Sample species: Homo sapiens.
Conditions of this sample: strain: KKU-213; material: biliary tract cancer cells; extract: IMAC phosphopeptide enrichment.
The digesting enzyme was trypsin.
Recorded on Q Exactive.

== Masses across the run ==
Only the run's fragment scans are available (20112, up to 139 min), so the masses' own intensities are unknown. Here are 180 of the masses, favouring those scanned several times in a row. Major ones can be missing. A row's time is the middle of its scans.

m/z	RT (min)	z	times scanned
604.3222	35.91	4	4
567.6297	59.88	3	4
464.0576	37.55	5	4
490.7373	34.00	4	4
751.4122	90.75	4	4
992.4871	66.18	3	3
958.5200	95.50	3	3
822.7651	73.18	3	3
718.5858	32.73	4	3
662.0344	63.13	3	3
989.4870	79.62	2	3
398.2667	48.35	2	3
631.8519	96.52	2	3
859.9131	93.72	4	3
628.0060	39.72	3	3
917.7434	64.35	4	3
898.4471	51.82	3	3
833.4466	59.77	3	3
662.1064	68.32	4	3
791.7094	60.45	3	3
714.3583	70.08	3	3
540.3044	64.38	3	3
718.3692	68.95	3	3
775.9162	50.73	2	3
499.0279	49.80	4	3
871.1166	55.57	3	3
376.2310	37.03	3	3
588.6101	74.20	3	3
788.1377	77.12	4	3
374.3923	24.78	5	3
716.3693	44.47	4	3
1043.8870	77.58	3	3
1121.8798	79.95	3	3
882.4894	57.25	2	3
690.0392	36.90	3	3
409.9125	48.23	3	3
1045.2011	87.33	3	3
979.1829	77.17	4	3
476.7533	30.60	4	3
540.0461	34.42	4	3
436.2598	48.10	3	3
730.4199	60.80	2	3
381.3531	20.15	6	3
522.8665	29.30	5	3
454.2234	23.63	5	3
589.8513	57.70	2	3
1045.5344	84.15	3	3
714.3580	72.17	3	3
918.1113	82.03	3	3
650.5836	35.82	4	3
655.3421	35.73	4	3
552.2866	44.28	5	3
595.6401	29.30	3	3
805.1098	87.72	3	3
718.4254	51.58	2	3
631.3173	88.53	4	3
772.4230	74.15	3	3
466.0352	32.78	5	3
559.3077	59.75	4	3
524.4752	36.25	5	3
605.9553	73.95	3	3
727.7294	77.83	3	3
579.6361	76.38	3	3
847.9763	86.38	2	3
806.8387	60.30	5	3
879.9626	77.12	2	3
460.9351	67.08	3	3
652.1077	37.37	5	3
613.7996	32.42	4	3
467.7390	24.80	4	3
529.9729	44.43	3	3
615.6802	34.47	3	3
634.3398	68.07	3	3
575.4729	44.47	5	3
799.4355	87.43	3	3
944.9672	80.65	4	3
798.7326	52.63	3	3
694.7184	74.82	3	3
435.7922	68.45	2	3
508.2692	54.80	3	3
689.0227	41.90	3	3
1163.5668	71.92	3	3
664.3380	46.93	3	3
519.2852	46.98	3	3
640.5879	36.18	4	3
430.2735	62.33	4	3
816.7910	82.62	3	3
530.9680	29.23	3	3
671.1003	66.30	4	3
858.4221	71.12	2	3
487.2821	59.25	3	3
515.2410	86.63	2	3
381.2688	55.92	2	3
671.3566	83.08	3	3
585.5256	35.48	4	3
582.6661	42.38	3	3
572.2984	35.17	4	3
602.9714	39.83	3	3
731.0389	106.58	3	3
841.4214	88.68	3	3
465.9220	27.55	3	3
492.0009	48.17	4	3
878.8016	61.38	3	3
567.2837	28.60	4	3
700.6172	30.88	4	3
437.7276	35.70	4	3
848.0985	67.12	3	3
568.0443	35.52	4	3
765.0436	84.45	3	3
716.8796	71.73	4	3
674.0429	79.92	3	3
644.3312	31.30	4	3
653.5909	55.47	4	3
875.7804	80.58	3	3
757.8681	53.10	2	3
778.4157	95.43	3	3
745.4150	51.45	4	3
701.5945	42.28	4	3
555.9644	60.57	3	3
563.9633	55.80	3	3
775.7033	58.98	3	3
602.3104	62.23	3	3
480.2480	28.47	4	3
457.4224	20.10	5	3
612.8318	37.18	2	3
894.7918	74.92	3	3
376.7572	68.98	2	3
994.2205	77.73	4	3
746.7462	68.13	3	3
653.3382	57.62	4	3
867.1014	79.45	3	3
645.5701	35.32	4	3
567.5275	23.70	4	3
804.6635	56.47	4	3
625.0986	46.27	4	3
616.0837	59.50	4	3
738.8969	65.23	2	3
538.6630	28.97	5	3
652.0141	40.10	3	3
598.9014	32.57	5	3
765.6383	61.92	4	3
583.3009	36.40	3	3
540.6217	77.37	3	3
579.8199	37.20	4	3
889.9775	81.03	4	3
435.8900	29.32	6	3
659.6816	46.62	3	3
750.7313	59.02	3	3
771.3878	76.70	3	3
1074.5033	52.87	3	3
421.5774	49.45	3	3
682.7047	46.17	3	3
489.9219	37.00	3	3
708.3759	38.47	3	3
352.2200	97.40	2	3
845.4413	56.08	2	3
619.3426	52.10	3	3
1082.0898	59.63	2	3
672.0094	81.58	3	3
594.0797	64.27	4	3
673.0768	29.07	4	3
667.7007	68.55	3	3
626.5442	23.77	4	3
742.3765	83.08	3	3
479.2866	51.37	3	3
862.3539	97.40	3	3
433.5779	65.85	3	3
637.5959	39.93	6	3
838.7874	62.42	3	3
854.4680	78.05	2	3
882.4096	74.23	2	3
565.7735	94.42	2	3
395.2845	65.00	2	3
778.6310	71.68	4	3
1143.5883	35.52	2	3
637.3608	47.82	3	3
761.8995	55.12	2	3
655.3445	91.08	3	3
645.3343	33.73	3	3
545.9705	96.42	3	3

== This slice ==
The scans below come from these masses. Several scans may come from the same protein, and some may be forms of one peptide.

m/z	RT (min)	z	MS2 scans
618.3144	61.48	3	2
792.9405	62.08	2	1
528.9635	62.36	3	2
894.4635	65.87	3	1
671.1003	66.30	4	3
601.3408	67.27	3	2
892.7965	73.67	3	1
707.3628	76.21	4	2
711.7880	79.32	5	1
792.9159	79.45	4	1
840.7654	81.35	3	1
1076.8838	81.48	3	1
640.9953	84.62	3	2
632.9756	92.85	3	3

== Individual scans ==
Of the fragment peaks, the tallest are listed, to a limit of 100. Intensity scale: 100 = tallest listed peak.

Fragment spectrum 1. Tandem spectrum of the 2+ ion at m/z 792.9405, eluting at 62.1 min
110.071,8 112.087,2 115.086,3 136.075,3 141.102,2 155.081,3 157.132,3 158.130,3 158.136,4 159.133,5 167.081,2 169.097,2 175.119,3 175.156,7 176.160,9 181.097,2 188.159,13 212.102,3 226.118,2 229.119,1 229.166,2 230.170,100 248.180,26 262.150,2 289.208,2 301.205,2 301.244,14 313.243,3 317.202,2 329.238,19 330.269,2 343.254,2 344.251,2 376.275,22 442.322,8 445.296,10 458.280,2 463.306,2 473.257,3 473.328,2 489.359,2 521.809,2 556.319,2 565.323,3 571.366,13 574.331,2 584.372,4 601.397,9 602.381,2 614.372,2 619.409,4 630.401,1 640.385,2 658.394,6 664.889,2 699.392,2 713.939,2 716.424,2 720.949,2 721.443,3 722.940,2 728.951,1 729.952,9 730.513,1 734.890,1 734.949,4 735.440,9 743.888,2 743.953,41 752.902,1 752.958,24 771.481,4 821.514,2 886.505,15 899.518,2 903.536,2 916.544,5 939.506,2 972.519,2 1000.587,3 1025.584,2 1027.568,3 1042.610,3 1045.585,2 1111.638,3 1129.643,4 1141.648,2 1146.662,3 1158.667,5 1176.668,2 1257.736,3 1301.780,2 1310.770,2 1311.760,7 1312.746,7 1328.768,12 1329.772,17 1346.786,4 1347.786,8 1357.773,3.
Possible sequences:
* (+229.16)-VLESLDRS(+79.97)K(+229.16)	firm, 99%
From: BRI3-binding protein (BRI3BP, Q8WY22)
Fragment assignments: 230.170 = whole tag, 743.953 = parent-H3PO4++, 376.275 = y1, 329.238 = b1, 886.505 = b6, 301.244 = a1, 571.366 = b3, 445.296 = y2-H3PO4, 601.397 = y3-H3PO4, 442.322 = b2, 658.394 = b4, 1158.667 = y8-H3PO4, 916.544 = y6-H3PO4, 771.481 = b5, 1111.638 = b8-H3PO4, 1042.610 = b7, 1025.584 = b7-NH3, 1045.585 = y7-H3PO4, 716.424 = y4-H3PO4, 521.809 = b7++, 112.087 = imm R-NH3, 640.385 = b4-H2O, 556.319 = b8-H3PO4++, 630.401 = a4

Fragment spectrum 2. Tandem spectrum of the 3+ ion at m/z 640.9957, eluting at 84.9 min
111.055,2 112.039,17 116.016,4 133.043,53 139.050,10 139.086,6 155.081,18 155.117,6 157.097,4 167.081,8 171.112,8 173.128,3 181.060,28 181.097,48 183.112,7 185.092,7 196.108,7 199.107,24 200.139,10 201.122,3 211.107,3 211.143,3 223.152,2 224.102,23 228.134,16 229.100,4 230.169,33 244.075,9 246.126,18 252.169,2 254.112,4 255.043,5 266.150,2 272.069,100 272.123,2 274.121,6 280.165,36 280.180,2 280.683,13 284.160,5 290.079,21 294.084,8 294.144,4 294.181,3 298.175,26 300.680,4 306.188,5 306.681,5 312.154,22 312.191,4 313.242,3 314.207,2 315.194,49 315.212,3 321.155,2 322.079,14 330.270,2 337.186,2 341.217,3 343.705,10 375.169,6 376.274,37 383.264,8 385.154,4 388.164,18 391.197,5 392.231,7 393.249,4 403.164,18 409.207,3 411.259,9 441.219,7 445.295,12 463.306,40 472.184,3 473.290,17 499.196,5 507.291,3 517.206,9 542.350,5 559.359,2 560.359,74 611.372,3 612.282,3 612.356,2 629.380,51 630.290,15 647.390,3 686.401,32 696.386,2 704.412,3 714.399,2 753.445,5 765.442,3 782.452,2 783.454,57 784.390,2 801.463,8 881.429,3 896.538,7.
Possible sequences:
* (+42.01)-SC(+57.02)INLPTVLPGS(+79.97)PSK(+229.16)	firm, 99%
From: Thymidine kinase, cytosolic (TK1, P04183)
Fragment assignments: 272.069 = b2-H2O, 560.359 = y3, 783.454 = y6-H3PO4, 133.043 = imm C(cam), 629.380 = y4-H3PO4, 315.194 = y4-H3PO4++, 181.097 = PT-H2O internal, 463.306 = y2, 376.274 = y1, 280.165 = PTV-H2O internal, 230.169 = whole tag, 686.401 = y5-H3PO4, 298.175 = PTV internal, 199.107 = PT internal, 290.079 = b2, 388.164 = C(+57.02)IN internal, 155.081 = PG internal, 403.164 = b3, 246.126 = C(+57.02)I-CO internal, 228.134 = IN internal, 630.290 = b5, 322.079 = PGS(+79.97) internal, 280.683 = y3++, 445.295 = y2-H2O, 343.705 = y5-H3PO4++, 200.139 = IN-CO internal, 517.206 = b4, 411.259 = LPTV internal, 167.081 = PS-H2O internal, 171.112 = PT-CO internal, 896.538 = y7-H3PO4, 441.219 = y6++, 392.231 = y6-H3PO4++, 185.092 = PS internal, 183.112 = TV-H2O internal, 274.121 = C(+57.02)I internal, 375.169 = a3, 499.196 = b4-H2O, 542.350 = y3-H2O, 312.191 = LPT internal, 385.154 = b3-H2O, 157.097 = PS-CO internal, 294.181 = LPT-H2O internal, 211.143 = LP internal, 341.217 = INL internal, 173.128 = TV-CO internal, 881.429 = y6, 612.282 = b5-H2O, 201.122 = TV internal, 314.207 = TVL internal, 223.152 = y2-H2O++

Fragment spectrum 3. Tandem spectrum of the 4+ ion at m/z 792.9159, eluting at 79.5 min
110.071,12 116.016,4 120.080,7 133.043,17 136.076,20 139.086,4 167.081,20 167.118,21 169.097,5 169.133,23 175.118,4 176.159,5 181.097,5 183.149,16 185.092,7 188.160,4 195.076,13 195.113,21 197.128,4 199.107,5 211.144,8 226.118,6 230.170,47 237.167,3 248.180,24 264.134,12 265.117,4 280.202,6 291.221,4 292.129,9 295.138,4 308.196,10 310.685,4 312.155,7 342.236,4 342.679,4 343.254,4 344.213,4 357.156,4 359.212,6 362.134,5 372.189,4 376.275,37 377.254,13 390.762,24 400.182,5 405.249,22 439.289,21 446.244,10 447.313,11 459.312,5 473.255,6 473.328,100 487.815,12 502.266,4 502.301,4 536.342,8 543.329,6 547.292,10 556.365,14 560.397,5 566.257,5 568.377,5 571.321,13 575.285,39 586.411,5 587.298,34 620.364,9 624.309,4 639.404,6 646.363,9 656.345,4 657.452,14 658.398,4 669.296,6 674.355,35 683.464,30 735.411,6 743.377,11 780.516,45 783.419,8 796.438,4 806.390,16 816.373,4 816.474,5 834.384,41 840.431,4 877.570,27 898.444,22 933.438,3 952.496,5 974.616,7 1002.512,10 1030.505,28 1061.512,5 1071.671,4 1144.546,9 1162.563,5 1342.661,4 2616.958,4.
Possible sequences:
* (+229.16)-ESEVC(+57.02)PVPTNS(+79.97)PSPPPLPPPPPLPK(+229.16)	tentative, 60%
* (+229.16)-ESEVC(+57.02)PVPTNSPS(+79.97)PPPLPPPPPLPK(+229.16)	speculative, 35%
Same sequence; the site is what is uncertain.
From: Zinc finger and BTB domain-containing protein 21 (ZBTB21, Q9ULJ3)
Fragment assignments (first sequence): 473.328 = y2, 230.170 = whole tag, 780.516 = y5, 834.384 = b5, 575.285 = b3, 376.275 = y1, 674.355 = b4, 683.464 = y4, 1030.505 = b7, 877.570 = y6, 390.762 = y5++, 169.133 = PV-CO internal, 405.249 = PPPL internal, 439.289 = y6++, 195.113 = PP internal, 167.118 = PP-CO internal, 167.081 = PS-H2O internal, 133.043 = imm C(cam), 183.149 = PL-CO internal, 806.390 = a5, 487.815 = y7++, 308.196 = PPL internal, 1002.512 = a7, 547.292 = a3, 446.244 = b2, 646.363 = a4, 536.342 = y8++, 211.144 = PL internal, 185.092 = PS internal, 974.616 = y7, 359.212 = b1, 181.097 = PT-H2O internal, 199.107 = PT internal, 586.411 = y3, 1071.671 = y8, 502.301 = PPPLP internal, 197.128 = PV internal, 656.345 = b4-H2O, 816.373 = b5-H2O, 342.236 = y4++, 357.156 = VC(+57.02)P internal, 237.167 = y2++

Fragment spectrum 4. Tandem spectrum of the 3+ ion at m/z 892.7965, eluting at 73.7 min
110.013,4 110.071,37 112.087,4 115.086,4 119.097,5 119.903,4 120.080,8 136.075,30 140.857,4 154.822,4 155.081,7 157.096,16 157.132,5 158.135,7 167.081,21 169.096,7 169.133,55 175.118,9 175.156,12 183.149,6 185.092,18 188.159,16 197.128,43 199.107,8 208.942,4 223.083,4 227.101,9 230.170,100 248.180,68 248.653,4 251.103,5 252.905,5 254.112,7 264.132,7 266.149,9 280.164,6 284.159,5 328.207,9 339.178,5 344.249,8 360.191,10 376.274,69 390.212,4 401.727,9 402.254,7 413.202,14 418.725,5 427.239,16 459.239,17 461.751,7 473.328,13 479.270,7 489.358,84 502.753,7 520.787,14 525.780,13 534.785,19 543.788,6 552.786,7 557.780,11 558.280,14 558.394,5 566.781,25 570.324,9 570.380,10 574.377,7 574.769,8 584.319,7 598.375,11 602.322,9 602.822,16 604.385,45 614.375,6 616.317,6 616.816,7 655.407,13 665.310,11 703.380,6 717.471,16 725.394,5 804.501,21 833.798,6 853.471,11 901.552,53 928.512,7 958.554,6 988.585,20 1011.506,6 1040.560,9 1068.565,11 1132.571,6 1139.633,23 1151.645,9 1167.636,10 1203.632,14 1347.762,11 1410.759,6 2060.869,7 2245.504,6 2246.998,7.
Possible sequences:
* (+229.16)-RSLS(+79.97)M(+15.99)DSQVPVYSPSIDLK(+229.16)	fair, 70%
* (+229.16)-RS(+79.97)LSM(+15.99)DSQVPVYSPSIDLK(+229.16)	speculative, 30%
Same sequence; the site is what is uncertain.
From: Zinc finger and BTB domain-containing protein 21 (ZBTB21, Q9ULJ3)
Fragment assignments (first sequence): 230.170 = whole tag, 489.358 = y2, 376.274 = y1, 901.552 = y6, 604.385 = y3, 136.075 = imm Y, 566.781 = b8-H3PO4++, 804.501 = y5, 988.585 = y7, 459.239 = b6-H3PO4++, 717.471 = y4, 413.202 = PSID internal, 655.407 = b4-H3PO4, 1347.762 = y10, 665.310 = b9++, 360.191 = PVY internal, 1151.645 = y8, 401.727 = b5-H3PO4++, 328.207 = b4-H3PO4++, 616.816 = b9-H3PO4++ M+1, 502.753 = b7-H3PO4++, 616.317 = b9-H3PO4++, 558.394 = a3, 112.087 = imm R-NH3

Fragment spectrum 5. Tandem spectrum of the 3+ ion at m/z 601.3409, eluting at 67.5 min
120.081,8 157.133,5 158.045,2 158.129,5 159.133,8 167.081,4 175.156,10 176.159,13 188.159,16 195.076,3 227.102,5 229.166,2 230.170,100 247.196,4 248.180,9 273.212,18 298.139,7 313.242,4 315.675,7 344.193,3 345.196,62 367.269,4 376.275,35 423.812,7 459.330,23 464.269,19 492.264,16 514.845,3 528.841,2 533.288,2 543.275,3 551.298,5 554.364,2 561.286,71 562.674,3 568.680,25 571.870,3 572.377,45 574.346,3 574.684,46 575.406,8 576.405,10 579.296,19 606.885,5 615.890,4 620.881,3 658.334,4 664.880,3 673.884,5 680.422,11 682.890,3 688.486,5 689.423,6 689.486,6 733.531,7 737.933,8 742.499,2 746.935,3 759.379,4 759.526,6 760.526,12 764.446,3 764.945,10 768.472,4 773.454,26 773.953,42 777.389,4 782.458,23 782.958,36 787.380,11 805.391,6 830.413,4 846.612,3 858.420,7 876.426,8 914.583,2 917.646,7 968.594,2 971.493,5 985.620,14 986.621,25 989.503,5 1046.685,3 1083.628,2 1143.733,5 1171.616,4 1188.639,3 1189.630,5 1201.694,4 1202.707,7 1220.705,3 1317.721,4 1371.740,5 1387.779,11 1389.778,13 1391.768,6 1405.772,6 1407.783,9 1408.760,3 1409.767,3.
Possible sequences:
* (+229.16)-DFS(+79.97)PEALK(+229.16)K(+229.16)	firm, 99%
From: Eukaryotic translation initiation factor 3 subunit H (EIF3H, O15372)
Fragment assignments: 230.170 = whole tag, 561.286 = b3-H3PO4, 345.196 = b1, 572.377 = y6++, 376.275 = y1, 568.680 = parent-H3PO4+++, 459.330 = y4++, 464.269 = a2, 492.264 = b2, 787.380 = b5-H3PO4, 680.422 = y8-H3PO4++, 120.081 = imm F, 858.420 = b6-H3PO4, 733.531 = y2, 423.812 = y3++, 917.646 = y4, 298.139 = PEA internal, 971.493 = b7-H3PO4, 606.885 = y7-H3PO4++, 367.269 = y2++, 658.334 = b4-H3PO4, 846.612 = y3, 514.845 = y5-H2O++, 664.880 = b8-H3PO4++, 1046.685 = y5

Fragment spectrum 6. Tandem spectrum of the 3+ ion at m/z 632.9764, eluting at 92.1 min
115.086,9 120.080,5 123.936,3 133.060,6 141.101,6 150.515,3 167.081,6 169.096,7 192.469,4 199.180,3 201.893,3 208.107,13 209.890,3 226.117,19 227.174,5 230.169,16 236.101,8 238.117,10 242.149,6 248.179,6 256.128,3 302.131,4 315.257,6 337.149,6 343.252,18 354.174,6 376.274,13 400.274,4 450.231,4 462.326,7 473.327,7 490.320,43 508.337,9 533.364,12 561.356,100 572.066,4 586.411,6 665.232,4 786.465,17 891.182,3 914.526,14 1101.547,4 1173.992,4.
Possible sequences:
* (+229.16)-LFAPQQILQC(+57.02)S(+79.97)PAN(+0.98)	tentative, 40%
* (+229.16)-LFAPQQILQC(+57.02)S(+79.97)PAN selected as M+1	speculative, 20%
* (+229.16)-LFAPQQILQ(+0.98)C(+57.02)S(+79.97)PAN	speculative, 5%
A deamidated peptide is hard to tell from a heavier isotope of the unmodified one.
From: Thymidine kinase, cytosolic (TK1, P04183), if the peptide is right
Fragment assignments (first sequence): 561.356 = b3, 490.320 = b2, 226.117 = PQ internal, 343.252 = b1, 786.465 = b5, 230.169 = whole tag, 914.526 = b6, 533.364 = a3, 462.326 = a2, 169.096 = AP internal, 354.174 = PQQ internal, 315.257 = a1, 141.101 = AP-CO internal, 242.149 = QI internal, 120.080 = imm F, 227.174 = IL internal, 302.131 = y3, 199.180 = IL-CO internal

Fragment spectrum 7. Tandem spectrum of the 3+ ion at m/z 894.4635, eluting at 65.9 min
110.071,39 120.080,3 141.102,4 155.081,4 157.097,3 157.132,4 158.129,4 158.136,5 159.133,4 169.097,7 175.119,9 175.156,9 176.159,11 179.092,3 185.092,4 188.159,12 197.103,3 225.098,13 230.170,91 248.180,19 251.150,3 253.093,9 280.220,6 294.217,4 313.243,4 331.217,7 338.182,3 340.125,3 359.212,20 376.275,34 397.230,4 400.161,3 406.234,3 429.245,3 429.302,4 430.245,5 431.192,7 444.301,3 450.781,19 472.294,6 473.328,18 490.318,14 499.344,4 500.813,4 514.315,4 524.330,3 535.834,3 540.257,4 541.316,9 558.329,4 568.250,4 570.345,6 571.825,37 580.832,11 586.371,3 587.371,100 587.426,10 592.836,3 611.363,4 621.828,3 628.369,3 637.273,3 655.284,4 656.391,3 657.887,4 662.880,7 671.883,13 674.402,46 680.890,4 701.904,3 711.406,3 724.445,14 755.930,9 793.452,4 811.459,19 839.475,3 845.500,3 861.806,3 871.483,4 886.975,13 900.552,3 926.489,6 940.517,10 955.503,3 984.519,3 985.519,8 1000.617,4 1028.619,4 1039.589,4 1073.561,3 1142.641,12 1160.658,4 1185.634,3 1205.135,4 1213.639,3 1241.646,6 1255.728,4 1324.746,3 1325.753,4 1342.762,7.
Possible sequences:
* (+229.16)-ELS(+79.97)K(+229.16)EDLSPAFDHSPNK(+229.16)	good, 90%
* (+229.16)-ELSK(+229.16)EDLS(+79.97)PAFDHSPNK(+229.16)	speculative, 5%
Same sequence; the site is what is uncertain.
From: Tyrosine-protein phosphatase non-receptor type 2 (PTPN2, P17706)
Fragment assignments (first sequence): 587.371 = y3, 230.170 = whole tag, 674.402 = y4, 110.071 = imm H, 571.825 = b6-H3PO4++, 376.275 = y1, 359.212 = b1, 811.459 = y5, 490.318 = y2, 671.883 = b8-H3PO4++, 886.975 = b12-H3PO4++, 225.098 = HS internal, 1142.641 = b6-H3PO4, 253.093 = DH internal, 541.316 = b3-H3PO4, 755.930 = b10-H3PO4++, 431.192 = PAFD internal, 331.217 = a1, 169.097 = PA internal, 1342.762 = b8-H3PO4, 472.294 = b2, 1241.646 = y9, 570.345 = y3-NH3, 926.489 = y6, 514.315 = b5-H3PO4++, 1255.728 = b7-H3PO4, 793.452 = y5-H2O, 185.092 = SP internal, 655.284 = PAFDHS internal, 397.230 = y5-H2O++, 568.250 = PAFDH internal, 141.102 = PA-CO internal, 157.097 = SP-CO internal, 340.125 = DHS internal, 120.080 = imm F, 1073.561 = y7, 400.161 = FDH internal, 444.301 = a2, 628.369 = b7-H3PO4++, 861.806 = parent-H3PO4+++, 197.103 = HS-CO internal, 406.234 = y5++, 656.391 = y4-H2O, 955.503 = b13-H3PO4++

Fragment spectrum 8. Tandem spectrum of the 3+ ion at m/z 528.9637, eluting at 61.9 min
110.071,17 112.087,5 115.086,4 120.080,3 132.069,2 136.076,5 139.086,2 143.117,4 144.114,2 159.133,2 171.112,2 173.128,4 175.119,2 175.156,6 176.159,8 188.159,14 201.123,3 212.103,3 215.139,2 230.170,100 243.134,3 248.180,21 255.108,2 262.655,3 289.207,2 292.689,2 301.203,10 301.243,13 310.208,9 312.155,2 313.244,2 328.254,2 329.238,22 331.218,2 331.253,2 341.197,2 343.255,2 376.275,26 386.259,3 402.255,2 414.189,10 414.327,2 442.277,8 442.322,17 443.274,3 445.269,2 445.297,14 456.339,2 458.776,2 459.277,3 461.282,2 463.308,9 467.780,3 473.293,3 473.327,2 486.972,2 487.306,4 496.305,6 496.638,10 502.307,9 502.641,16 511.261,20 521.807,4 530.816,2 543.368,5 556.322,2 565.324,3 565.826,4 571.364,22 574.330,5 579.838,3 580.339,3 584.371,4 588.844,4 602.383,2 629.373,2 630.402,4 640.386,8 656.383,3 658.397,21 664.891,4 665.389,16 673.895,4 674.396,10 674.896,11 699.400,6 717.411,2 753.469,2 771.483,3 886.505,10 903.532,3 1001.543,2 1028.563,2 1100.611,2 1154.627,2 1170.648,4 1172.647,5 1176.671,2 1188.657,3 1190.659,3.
Same neutral mass as scan 1, in a different charge state and at about the same time. Recurring here: scan 1's b1, b2, b3, b4, b5, b6, b7++ and y1.
Possible sequences:
* (+229.16)-VLESLDRS(+79.97)K(+229.16)	good, 90%
* (+229.16)-VLES(+79.97)LDRSK(+229.16)	speculative, 10%
Same sequence; the site is what is uncertain.
From: BRI3-binding protein (BRI3BP, Q8WY22)
Fragment assignments (first sequence): 230.170 = whole tag, 376.275 = y1, 329.238 = b1, 571.364 = b3, 658.397 = b4, 442.322 = b2, 445.297 = y2-H3PO4, 301.243 = a1, 301.203 = y3-H3PO4++, 496.638 = parent-H3PO4+++ M+1, 886.505 = b6, 640.386 = b4-H2O, 496.305 = parent-H3PO4+++, 543.368 = a3, 112.087 = imm R-NH3, 521.807 = b7++, 630.402 = a4, 580.339 = y8-H3PO4++ M+1, 771.483 = b5, 579.838 = y8-H3PO4++, 414.327 = a2, 458.776 = y6-H3PO4++, 556.322 = b8-H3PO4++, 753.469 = b5-H2O

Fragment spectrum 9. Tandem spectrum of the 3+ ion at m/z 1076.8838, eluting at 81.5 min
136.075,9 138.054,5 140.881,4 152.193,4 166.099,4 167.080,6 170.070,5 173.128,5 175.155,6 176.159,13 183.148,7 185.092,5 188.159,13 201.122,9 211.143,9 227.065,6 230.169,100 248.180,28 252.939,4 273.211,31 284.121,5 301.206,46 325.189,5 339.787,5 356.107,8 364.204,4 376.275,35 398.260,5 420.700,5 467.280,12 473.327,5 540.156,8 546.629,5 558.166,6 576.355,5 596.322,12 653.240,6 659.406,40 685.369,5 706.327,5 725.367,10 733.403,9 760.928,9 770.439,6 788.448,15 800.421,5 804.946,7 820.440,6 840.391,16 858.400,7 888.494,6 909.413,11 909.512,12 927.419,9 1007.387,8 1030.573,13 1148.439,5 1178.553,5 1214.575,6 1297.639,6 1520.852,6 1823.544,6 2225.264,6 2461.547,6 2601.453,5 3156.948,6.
Possible sequences:
* (+229.16)-APS(+79.97)EEDSLSSVPISPYK(+229.16)DEPWK(+229.16)	firm, 99%
From: Small ribosomal subunit protein mS40 (MRPS18B, Q9Y676)
Fragment assignments: 230.169 = whole tag, 301.206 = b1, 659.406 = y3, 376.275 = y1, 273.211 = a1, 840.391 = b6-H3PO4, 788.448 = y4, 467.280 = b3-H3PO4, 596.322 = b4-H3PO4, 909.512 = y11++, 725.367 = b5-H3PO4, 211.143 = PI internal, 760.928 = y8++, 733.403 = PYK(+229.16)D internal, 927.419 = b7-H3PO4, 136.075 = imm Y, 201.122 = SL internal, 1007.387 = b7-H2O, 183.148 = PI-CO internal, 167.080 = SP-H2O internal, 1520.852 = y8, 1214.575 = b10-H3PO4, 770.439 = y4-H2O, 173.128 = SL-CO internal, 398.260 = b2, 185.092 = SP internal

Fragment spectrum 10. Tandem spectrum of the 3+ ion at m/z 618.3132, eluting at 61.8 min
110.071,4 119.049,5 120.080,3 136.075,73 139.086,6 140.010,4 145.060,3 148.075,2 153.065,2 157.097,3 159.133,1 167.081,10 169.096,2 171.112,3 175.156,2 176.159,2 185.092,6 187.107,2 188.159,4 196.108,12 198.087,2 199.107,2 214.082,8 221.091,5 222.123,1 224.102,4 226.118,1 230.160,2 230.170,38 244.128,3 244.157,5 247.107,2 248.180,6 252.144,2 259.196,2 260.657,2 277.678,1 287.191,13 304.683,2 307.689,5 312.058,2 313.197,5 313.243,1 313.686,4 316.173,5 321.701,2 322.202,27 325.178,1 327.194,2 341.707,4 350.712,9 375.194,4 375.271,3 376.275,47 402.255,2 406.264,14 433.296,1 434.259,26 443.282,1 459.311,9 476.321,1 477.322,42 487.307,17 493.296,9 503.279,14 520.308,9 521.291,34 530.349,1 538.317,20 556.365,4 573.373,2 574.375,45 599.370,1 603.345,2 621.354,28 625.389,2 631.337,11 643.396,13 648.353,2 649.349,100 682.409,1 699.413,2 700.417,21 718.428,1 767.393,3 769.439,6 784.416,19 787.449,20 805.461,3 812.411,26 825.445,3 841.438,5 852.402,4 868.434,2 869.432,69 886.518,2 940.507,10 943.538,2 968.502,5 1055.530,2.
Possible sequences:
* (+229.16)-GFSQYGVSGS(+79.97)PTK(+229.16)	firm, 99%
From: GATOR2 complex protein MIOS (MIOS, Q9NXC5)
Fragment assignments: 649.349 = b4, 136.075 = imm Y, 869.432 = b6, 376.275 = y1, 574.375 = y3, 477.322 = y2, 230.170 = whole tag, 521.291 = b3, 621.354 = a4, 322.202 = y4-H3PO4++, 812.411 = b5, 434.259 = b2, 700.417 = y5-H3PO4, 787.449 = y6-H3PO4, 784.416 = a5, 406.264 = a2, 503.279 = b3-H2O, 287.191 = b1, 643.396 = y4-H3PO4, 631.337 = b4-H2O, 940.507 = a7, 493.296 = a3, 459.311 = y2-H2O, 350.712 = y5-H3PO4++, 221.091 = YG internal, 968.502 = b7, 841.438 = a6, 852.402 = b6-NH3, 556.365 = y3-H2O, 244.128 = GVS internal, 145.060 = SG internal, 157.097 = GV internal, 171.112 = PT-CO internal, 120.080 = imm F, 943.538 = y8-H3PO4, 230.160 = y2-H2O++, 259.196 = a1, 886.518 = y7-H3PO4, 187.107 = VS internal, 312.058 = SGS(+79.97) internal, 1055.530 = b8, 169.096 = VS-H2O internal, 199.107 = PT internal, 226.118 = GVS-H2O internal

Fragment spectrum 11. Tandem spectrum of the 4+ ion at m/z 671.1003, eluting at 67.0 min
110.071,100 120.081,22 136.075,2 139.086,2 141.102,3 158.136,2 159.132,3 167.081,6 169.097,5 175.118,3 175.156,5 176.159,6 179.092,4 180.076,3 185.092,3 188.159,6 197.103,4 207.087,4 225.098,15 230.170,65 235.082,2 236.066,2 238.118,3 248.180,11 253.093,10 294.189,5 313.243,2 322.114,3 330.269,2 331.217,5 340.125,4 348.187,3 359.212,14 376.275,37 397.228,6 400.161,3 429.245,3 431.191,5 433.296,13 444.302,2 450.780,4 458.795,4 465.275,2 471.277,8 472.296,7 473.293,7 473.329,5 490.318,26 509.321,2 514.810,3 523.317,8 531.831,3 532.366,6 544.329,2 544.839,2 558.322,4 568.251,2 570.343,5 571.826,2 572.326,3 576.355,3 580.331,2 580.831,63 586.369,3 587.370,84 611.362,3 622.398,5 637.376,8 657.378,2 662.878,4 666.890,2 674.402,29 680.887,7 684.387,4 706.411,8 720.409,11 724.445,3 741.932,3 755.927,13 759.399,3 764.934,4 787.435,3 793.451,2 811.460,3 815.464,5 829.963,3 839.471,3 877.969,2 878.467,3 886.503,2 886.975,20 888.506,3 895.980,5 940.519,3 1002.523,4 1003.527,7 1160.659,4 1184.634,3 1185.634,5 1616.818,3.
The same neutral mass as scan 7, in a different charge state. A modification may sit on another residue here, which would move the fragments between the two sites. The peaks in common include that scan's b1, b2, y1, y2, y3, y4 and y5.
Possible sequences:
* (+229.16)-ELSK(+229.16)EDLS(+79.97)PAFDHSPNK(+229.16)	firm, 99%
From: Tyrosine-protein phosphatase non-receptor type 2 (PTPN2, P17706)
Fragment assignments: 110.071 = imm H, 587.370 = y3, 230.170 = whole tag, 580.831 = b6++, 376.275 = y1, 674.402 = y4, 490.318 = y2, 120.081 = imm F, 886.975 = b12-H3PO4++, 225.098 = HS internal, 359.212 = b1, 755.927 = b10-H3PO4++, 720.409 = b9-H3PO4++, 253.093 = DH internal, 637.376 = b7++, 523.317 = b5++, 472.296 = b2, 473.293 = y2-NH3, 167.081 = SP-H2O internal, 397.228 = y5-H2O++, 331.217 = a1, 169.097 = PA internal, 294.189 = y3++, 570.343 = y3-NH3, 431.191 = PAFD internal, 207.087 = HS-H2O internal, 1160.659 = b6, 197.103 = HS-CO internal, 458.795 = b4++, 340.125 = DHS internal, 811.460 = y5, 141.102 = PA-CO internal, 400.161 = FDH internal, 185.092 = SP internal, 322.114 = DHS-H2O internal, 793.451 = y5-H2O, 444.302 = a2, 571.826 = b6-H2O++, 568.251 = PAFDH internal, 657.378 = y4-NH3

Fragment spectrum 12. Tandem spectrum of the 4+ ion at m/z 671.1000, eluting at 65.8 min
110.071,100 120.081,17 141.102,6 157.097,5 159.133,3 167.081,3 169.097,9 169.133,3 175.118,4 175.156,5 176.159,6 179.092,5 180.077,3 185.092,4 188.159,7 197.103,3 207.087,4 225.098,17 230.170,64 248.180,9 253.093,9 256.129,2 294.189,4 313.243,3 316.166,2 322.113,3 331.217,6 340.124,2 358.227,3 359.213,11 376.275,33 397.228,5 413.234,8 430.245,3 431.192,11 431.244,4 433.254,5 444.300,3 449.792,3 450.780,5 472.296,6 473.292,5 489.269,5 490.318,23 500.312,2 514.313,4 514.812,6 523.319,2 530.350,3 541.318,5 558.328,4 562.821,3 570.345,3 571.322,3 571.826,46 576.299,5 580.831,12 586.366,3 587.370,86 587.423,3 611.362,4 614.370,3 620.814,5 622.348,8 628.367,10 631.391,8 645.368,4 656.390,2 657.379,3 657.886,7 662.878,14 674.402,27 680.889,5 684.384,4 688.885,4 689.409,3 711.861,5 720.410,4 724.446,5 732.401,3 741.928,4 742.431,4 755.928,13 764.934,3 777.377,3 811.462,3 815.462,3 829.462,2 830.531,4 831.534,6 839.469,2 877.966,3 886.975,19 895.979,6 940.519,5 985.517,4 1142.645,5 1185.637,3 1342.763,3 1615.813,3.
Same precursor as scan 11. A modification may sit on another residue here, which would move the fragments between the two sites. Recurring here: scan 11's b1, b2, y1, y2, y3, y3++, y4 and y5.
Possible sequences:
* (+229.16)-ELS(+79.97)K(+229.16)EDLSPAFDHSPNK(+229.16)	firm, 99%
From: Tyrosine-protein phosphatase non-receptor type 2 (PTPN2, P17706)
Fragment assignments: 110.071 = imm H, 587.370 = y3, 230.170 = whole tag, 571.826 = b6-H3PO4++, 376.275 = y1, 674.402 = y4, 490.318 = y2, 886.975 = b12-H3PO4++, 120.081 = imm F, 225.098 = HS internal, 755.928 = b10-H3PO4++, 359.213 = b1, 431.192 = PAFD internal, 628.367 = b7-H3PO4++, 253.093 = DH internal, 169.097 = PA internal, 331.217 = a1, 141.102 = PA-CO internal, 472.296 = b2, 473.292 = y2-NH3, 397.228 = y5-H2O++, 620.814 = b6++, 157.097 = SP-CO internal, 1142.645 = b6-H3PO4, 711.861 = b8-H2O++, 541.318 = b3-H3PO4, 514.313 = b5-H3PO4++, 294.189 = y3++, 185.092 = SP internal, 720.410 = b9-H3PO4++, 207.087 = HS-H2O internal, 449.792 = b4-H3PO4++, 322.113 = DHS-H2O internal, 811.462 = y5, 197.103 = HS-CO internal, 570.345 = y3-NH3, 444.300 = a2, 167.081 = SP-H2O internal, 1342.763 = b8-H3PO4, 657.379 = y4-NH3, 656.390 = y4-H2O, 316.166 = PAF internal, 829.462 = b11-H3PO4++, 256.129 = SPA internal, 340.124 = DHS internal

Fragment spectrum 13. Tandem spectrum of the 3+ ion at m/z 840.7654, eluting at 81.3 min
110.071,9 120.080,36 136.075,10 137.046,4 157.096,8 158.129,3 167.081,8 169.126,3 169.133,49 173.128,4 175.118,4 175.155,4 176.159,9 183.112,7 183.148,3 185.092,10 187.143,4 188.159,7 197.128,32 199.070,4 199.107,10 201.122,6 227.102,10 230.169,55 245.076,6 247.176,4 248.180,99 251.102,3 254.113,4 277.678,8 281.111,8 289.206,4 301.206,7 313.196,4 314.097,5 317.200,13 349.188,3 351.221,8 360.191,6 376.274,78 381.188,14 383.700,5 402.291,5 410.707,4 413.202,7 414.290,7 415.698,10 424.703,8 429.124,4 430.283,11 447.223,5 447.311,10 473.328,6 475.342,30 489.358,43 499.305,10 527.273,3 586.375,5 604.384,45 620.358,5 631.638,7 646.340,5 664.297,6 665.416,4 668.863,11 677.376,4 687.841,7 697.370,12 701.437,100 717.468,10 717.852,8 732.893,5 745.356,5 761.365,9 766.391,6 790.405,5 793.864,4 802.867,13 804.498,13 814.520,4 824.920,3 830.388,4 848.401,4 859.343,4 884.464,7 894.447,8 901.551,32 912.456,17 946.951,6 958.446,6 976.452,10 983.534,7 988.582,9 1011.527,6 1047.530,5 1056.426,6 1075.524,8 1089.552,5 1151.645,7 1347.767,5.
Possible sequences:
* (+229.16)-SLS(+79.97)M(+15.99)DSQVPVYSPSIDLK(+229.16)	firm, 99%
From: Zinc finger and BTB domain-containing protein 21 (ZBTB21, Q9ULJ3)
Fragment assignments: 376.274 = y1, 230.169 = whole tag, 604.384 = y3, 489.358 = y2, 901.551 = y6, 804.498 = y5, 317.200 = b1, 430.283 = b2, 136.075 = imm Y, 499.305 = b3-H3PO4, 976.452 = b7-H3PO4, 717.468 = y4, 988.582 = y7, 761.365 = b5-H3PO4, 1075.524 = b8-H3PO4, 413.202 = PSID internal, 1151.645 = y8, 1056.426 = b7-H2O, 360.191 = PVY internal, 402.291 = a2, 646.340 = b4-H3PO4, 447.223 = PVYS internal, 586.375 = y3-H2O, 1347.767 = y10, 859.343 = b5, 289.206 = a1, 848.401 = b6-H3PO4

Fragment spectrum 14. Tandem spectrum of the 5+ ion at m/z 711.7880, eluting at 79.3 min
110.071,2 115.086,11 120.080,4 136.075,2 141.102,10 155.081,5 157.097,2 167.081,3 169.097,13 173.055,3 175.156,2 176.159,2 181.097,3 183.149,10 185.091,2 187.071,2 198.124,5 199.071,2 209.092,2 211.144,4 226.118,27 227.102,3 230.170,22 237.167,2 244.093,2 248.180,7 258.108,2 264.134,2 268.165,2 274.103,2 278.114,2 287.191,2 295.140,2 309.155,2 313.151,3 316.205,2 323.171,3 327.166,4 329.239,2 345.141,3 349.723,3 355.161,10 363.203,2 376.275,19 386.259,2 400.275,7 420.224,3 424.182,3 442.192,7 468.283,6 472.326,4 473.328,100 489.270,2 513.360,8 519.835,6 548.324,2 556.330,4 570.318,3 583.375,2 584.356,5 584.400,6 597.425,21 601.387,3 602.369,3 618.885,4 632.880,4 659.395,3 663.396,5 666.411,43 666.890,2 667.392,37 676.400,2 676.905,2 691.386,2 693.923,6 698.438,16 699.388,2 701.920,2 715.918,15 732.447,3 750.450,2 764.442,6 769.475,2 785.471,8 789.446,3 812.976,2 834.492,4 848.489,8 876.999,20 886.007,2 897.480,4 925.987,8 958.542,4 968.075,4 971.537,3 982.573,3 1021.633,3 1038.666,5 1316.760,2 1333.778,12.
Possible sequences:
* (+229.16)-GLLAQGLRPES(+79.97)PPPAGPLLNGAPAGESPQPK(+229.16)	firm, 99%
From: Protein Niban 2 (NIBAN2, Q96TA1)
Fragment assignments: 473.328 = y2, 667.392 = b11-H3PO4++, 226.118 = PQ internal, 230.170 = whole tag, 876.999 = b16-H3PO4++, 376.275 = y1, 698.438 = y4, 715.918 = b12-H3PO4++, 169.097 = PA internal, 1333.778 = b11-H3PO4, 141.102 = PA-CO internal, 355.161 = PAGE internal, 183.149 = PL-CO internal, 925.987 = b16++, 513.360 = b3, 848.489 = b15-H3PO4++, 785.471 = y5, 400.275 = b2, 442.192 = ESPQ internal, 584.400 = b4, 519.835 = b8++, 764.442 = b13-H3PO4++, 584.356 = y3-NH3, 1038.666 = b8, 198.124 = PQ-CO internal, 155.081 = GP internal, 897.480 = b15++, 632.880 = b10++, 211.144 = PL internal, 349.723 = y4++, 420.224 = PPPAG internal, 1021.633 = b8-NH3, 167.081 = SP-H2O internal, 601.387 = y3, 323.171 = PQP internal, 570.318 = y9++, 227.102 = PE internal, 971.537 = y7, 313.151 = SPQ internal, 345.141 = AGES internal, 769.475 = b6, 237.167 = y2++, 274.103 = GES internal, 187.071 = GE internal, 185.091 = SP internal, 287.191 = b1, 268.165 = GPL internal, 209.092 = PE-H2O internal, 157.097 = SP-CO internal, 295.140 = SPQ-H2O internal, 812.976 = b14-H3PO4++, 583.375 = y3-H2O, 258.108 = AGE internal, 363.203 = PPPA internal

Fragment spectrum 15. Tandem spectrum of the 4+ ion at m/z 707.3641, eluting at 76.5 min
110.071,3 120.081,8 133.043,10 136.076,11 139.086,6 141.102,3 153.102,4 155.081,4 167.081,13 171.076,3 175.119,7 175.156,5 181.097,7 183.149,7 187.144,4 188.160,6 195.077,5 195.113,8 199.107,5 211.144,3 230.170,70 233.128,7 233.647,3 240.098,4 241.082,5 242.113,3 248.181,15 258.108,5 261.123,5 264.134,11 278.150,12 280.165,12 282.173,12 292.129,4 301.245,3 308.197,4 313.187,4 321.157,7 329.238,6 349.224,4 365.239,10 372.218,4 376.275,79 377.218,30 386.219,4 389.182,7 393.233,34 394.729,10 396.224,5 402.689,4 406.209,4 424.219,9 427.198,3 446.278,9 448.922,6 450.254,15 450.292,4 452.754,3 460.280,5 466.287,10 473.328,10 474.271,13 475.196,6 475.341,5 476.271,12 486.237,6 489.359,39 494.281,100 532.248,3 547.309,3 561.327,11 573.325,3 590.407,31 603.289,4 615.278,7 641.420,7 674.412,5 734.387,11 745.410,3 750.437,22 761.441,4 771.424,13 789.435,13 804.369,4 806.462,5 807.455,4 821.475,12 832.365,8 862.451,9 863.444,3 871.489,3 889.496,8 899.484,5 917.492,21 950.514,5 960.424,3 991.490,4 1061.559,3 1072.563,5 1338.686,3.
Possible sequences:
* (+229.16)-YTPPTQPPIS(+79.97)PPYQEAC(+57.02)TLK(+229.16)	good, 85%
From: tRNA (cytidine(32)/guanosine(34)-2'-O)-methyltransferase (FTSJ1, Q9UET6)
Fragment assignments: 494.281 = b2, 376.275 = y1, 230.170 = whole tag, 489.359 = y2, 393.233 = b1, 590.407 = y3, 750.437 = y4, 917.492 = b6, 789.435 = b5, 771.424 = b5-H2O, 821.475 = y5, 476.271 = b2-H2O, 136.076 = imm Y, 264.134 = YQ-CO internal, 466.287 = a2, 133.043 = imm C(cam), 365.239 = a1, 424.219 = PPTQ internal, 889.496 = a6, 195.113 = PP internal, 233.128 = PY-CO internal, 181.097 = TP-H2O internal, 615.278 = PPYQE internal, 389.182 = PYQ internal, 183.149 = PI-CO internal, 475.196 = PPIS(+79.97) internal, 486.237 = PPYQ internal, 258.108 = QE internal, 950.514 = y6, 199.107 = TP internal, 261.123 = PY internal, 899.484 = b6-H2O, 308.197 = PPI internal, 240.098 = QE-H2O internal, 761.441 = a5, 292.129 = YQ internal, 211.144 = PI internal, 573.325 = b3-H2O, 1338.686 = y9, 1061.559 = y7-NH3

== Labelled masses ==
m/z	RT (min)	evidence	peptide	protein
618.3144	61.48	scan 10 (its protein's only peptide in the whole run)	(+229.16)-GFSQYGVSGS(+79.97)PTK(+229.16)	MIOS (rests on one peptide)
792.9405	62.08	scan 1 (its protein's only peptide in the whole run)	(+229.16)-VLESLDRS(+79.97)K(+229.16)	BRI3BP (rests on one peptide)
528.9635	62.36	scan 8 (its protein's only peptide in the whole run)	(+229.16)-VLESLDRS(+79.97)K(+229.16) (site uncertain)	BRI3BP (rests on one peptide)
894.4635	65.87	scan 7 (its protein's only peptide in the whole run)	(+229.16)-ELS(+79.97)K(+229.16)EDLSPAFDHSPNK(+229.16) (site uncertain)	PTPN2 (rests on one peptide)
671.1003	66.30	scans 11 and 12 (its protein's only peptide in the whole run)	(+229.16)-ELS(+79.97)K(+229.16)EDLSPAFDHSPNK(+229.16)	PTPN2 (rests on one peptide)
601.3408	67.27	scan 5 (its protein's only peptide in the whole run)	(+229.16)-DFS(+79.97)PEALK(+229.16)K(+229.16)	EIF3H (rests on one peptide)
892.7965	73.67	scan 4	(+229.16)-RSLS(+79.97)M(+15.99)DSQVPVYSPSIDLK(+229.16) (site uncertain)	ZBTB21
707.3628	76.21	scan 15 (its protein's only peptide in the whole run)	(+229.16)-YTPPTQPPIS(+79.97)PPYQEAC(+57.02)TLK(+229.16)	FTSJ1 (rests on one peptide)
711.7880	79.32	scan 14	(+229.16)-GLLAQGLRPES(+79.97)PPPAGPLLNGAPAGESPQPK(+229.16)	NIBAN2
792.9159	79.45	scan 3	(+229.16)-ESEVC(+57.02)PVPTNS(+79.97)PSPPPLPPPPPLPK(+229.16) (site uncertain)	ZBTB21
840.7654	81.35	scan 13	(+229.16)-SLS(+79.97)M(+15.99)DSQVPVYSPSIDLK(+229.16)	ZBTB21
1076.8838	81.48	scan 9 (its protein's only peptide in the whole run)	(+229.16)-APS(+79.97)EEDSLSSVPISPYK(+229.16)DEPWK(+229.16)	MRPS18B (rests on one peptide)
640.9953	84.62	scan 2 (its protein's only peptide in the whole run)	(+42.01)-SC(+57.02)INLPTVLPGS(+79.97)PSK(+229.16)	TK1 (rests on one peptide)
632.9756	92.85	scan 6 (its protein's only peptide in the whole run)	(+229.16)-LFAPQQILQC(+57.02)S(+79.97)PAN(+0.98) (only a guess)	TK1, if the peptide is right (rests on one peptide)

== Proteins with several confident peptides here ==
- Scans 3, 4 and 13: 3 peptides of Zinc finger and BTB domain-containing protein 21 (ZBTB21, Q9ULJ3). These scans cover residues 342-360 and 971-995 of its 1066 residues.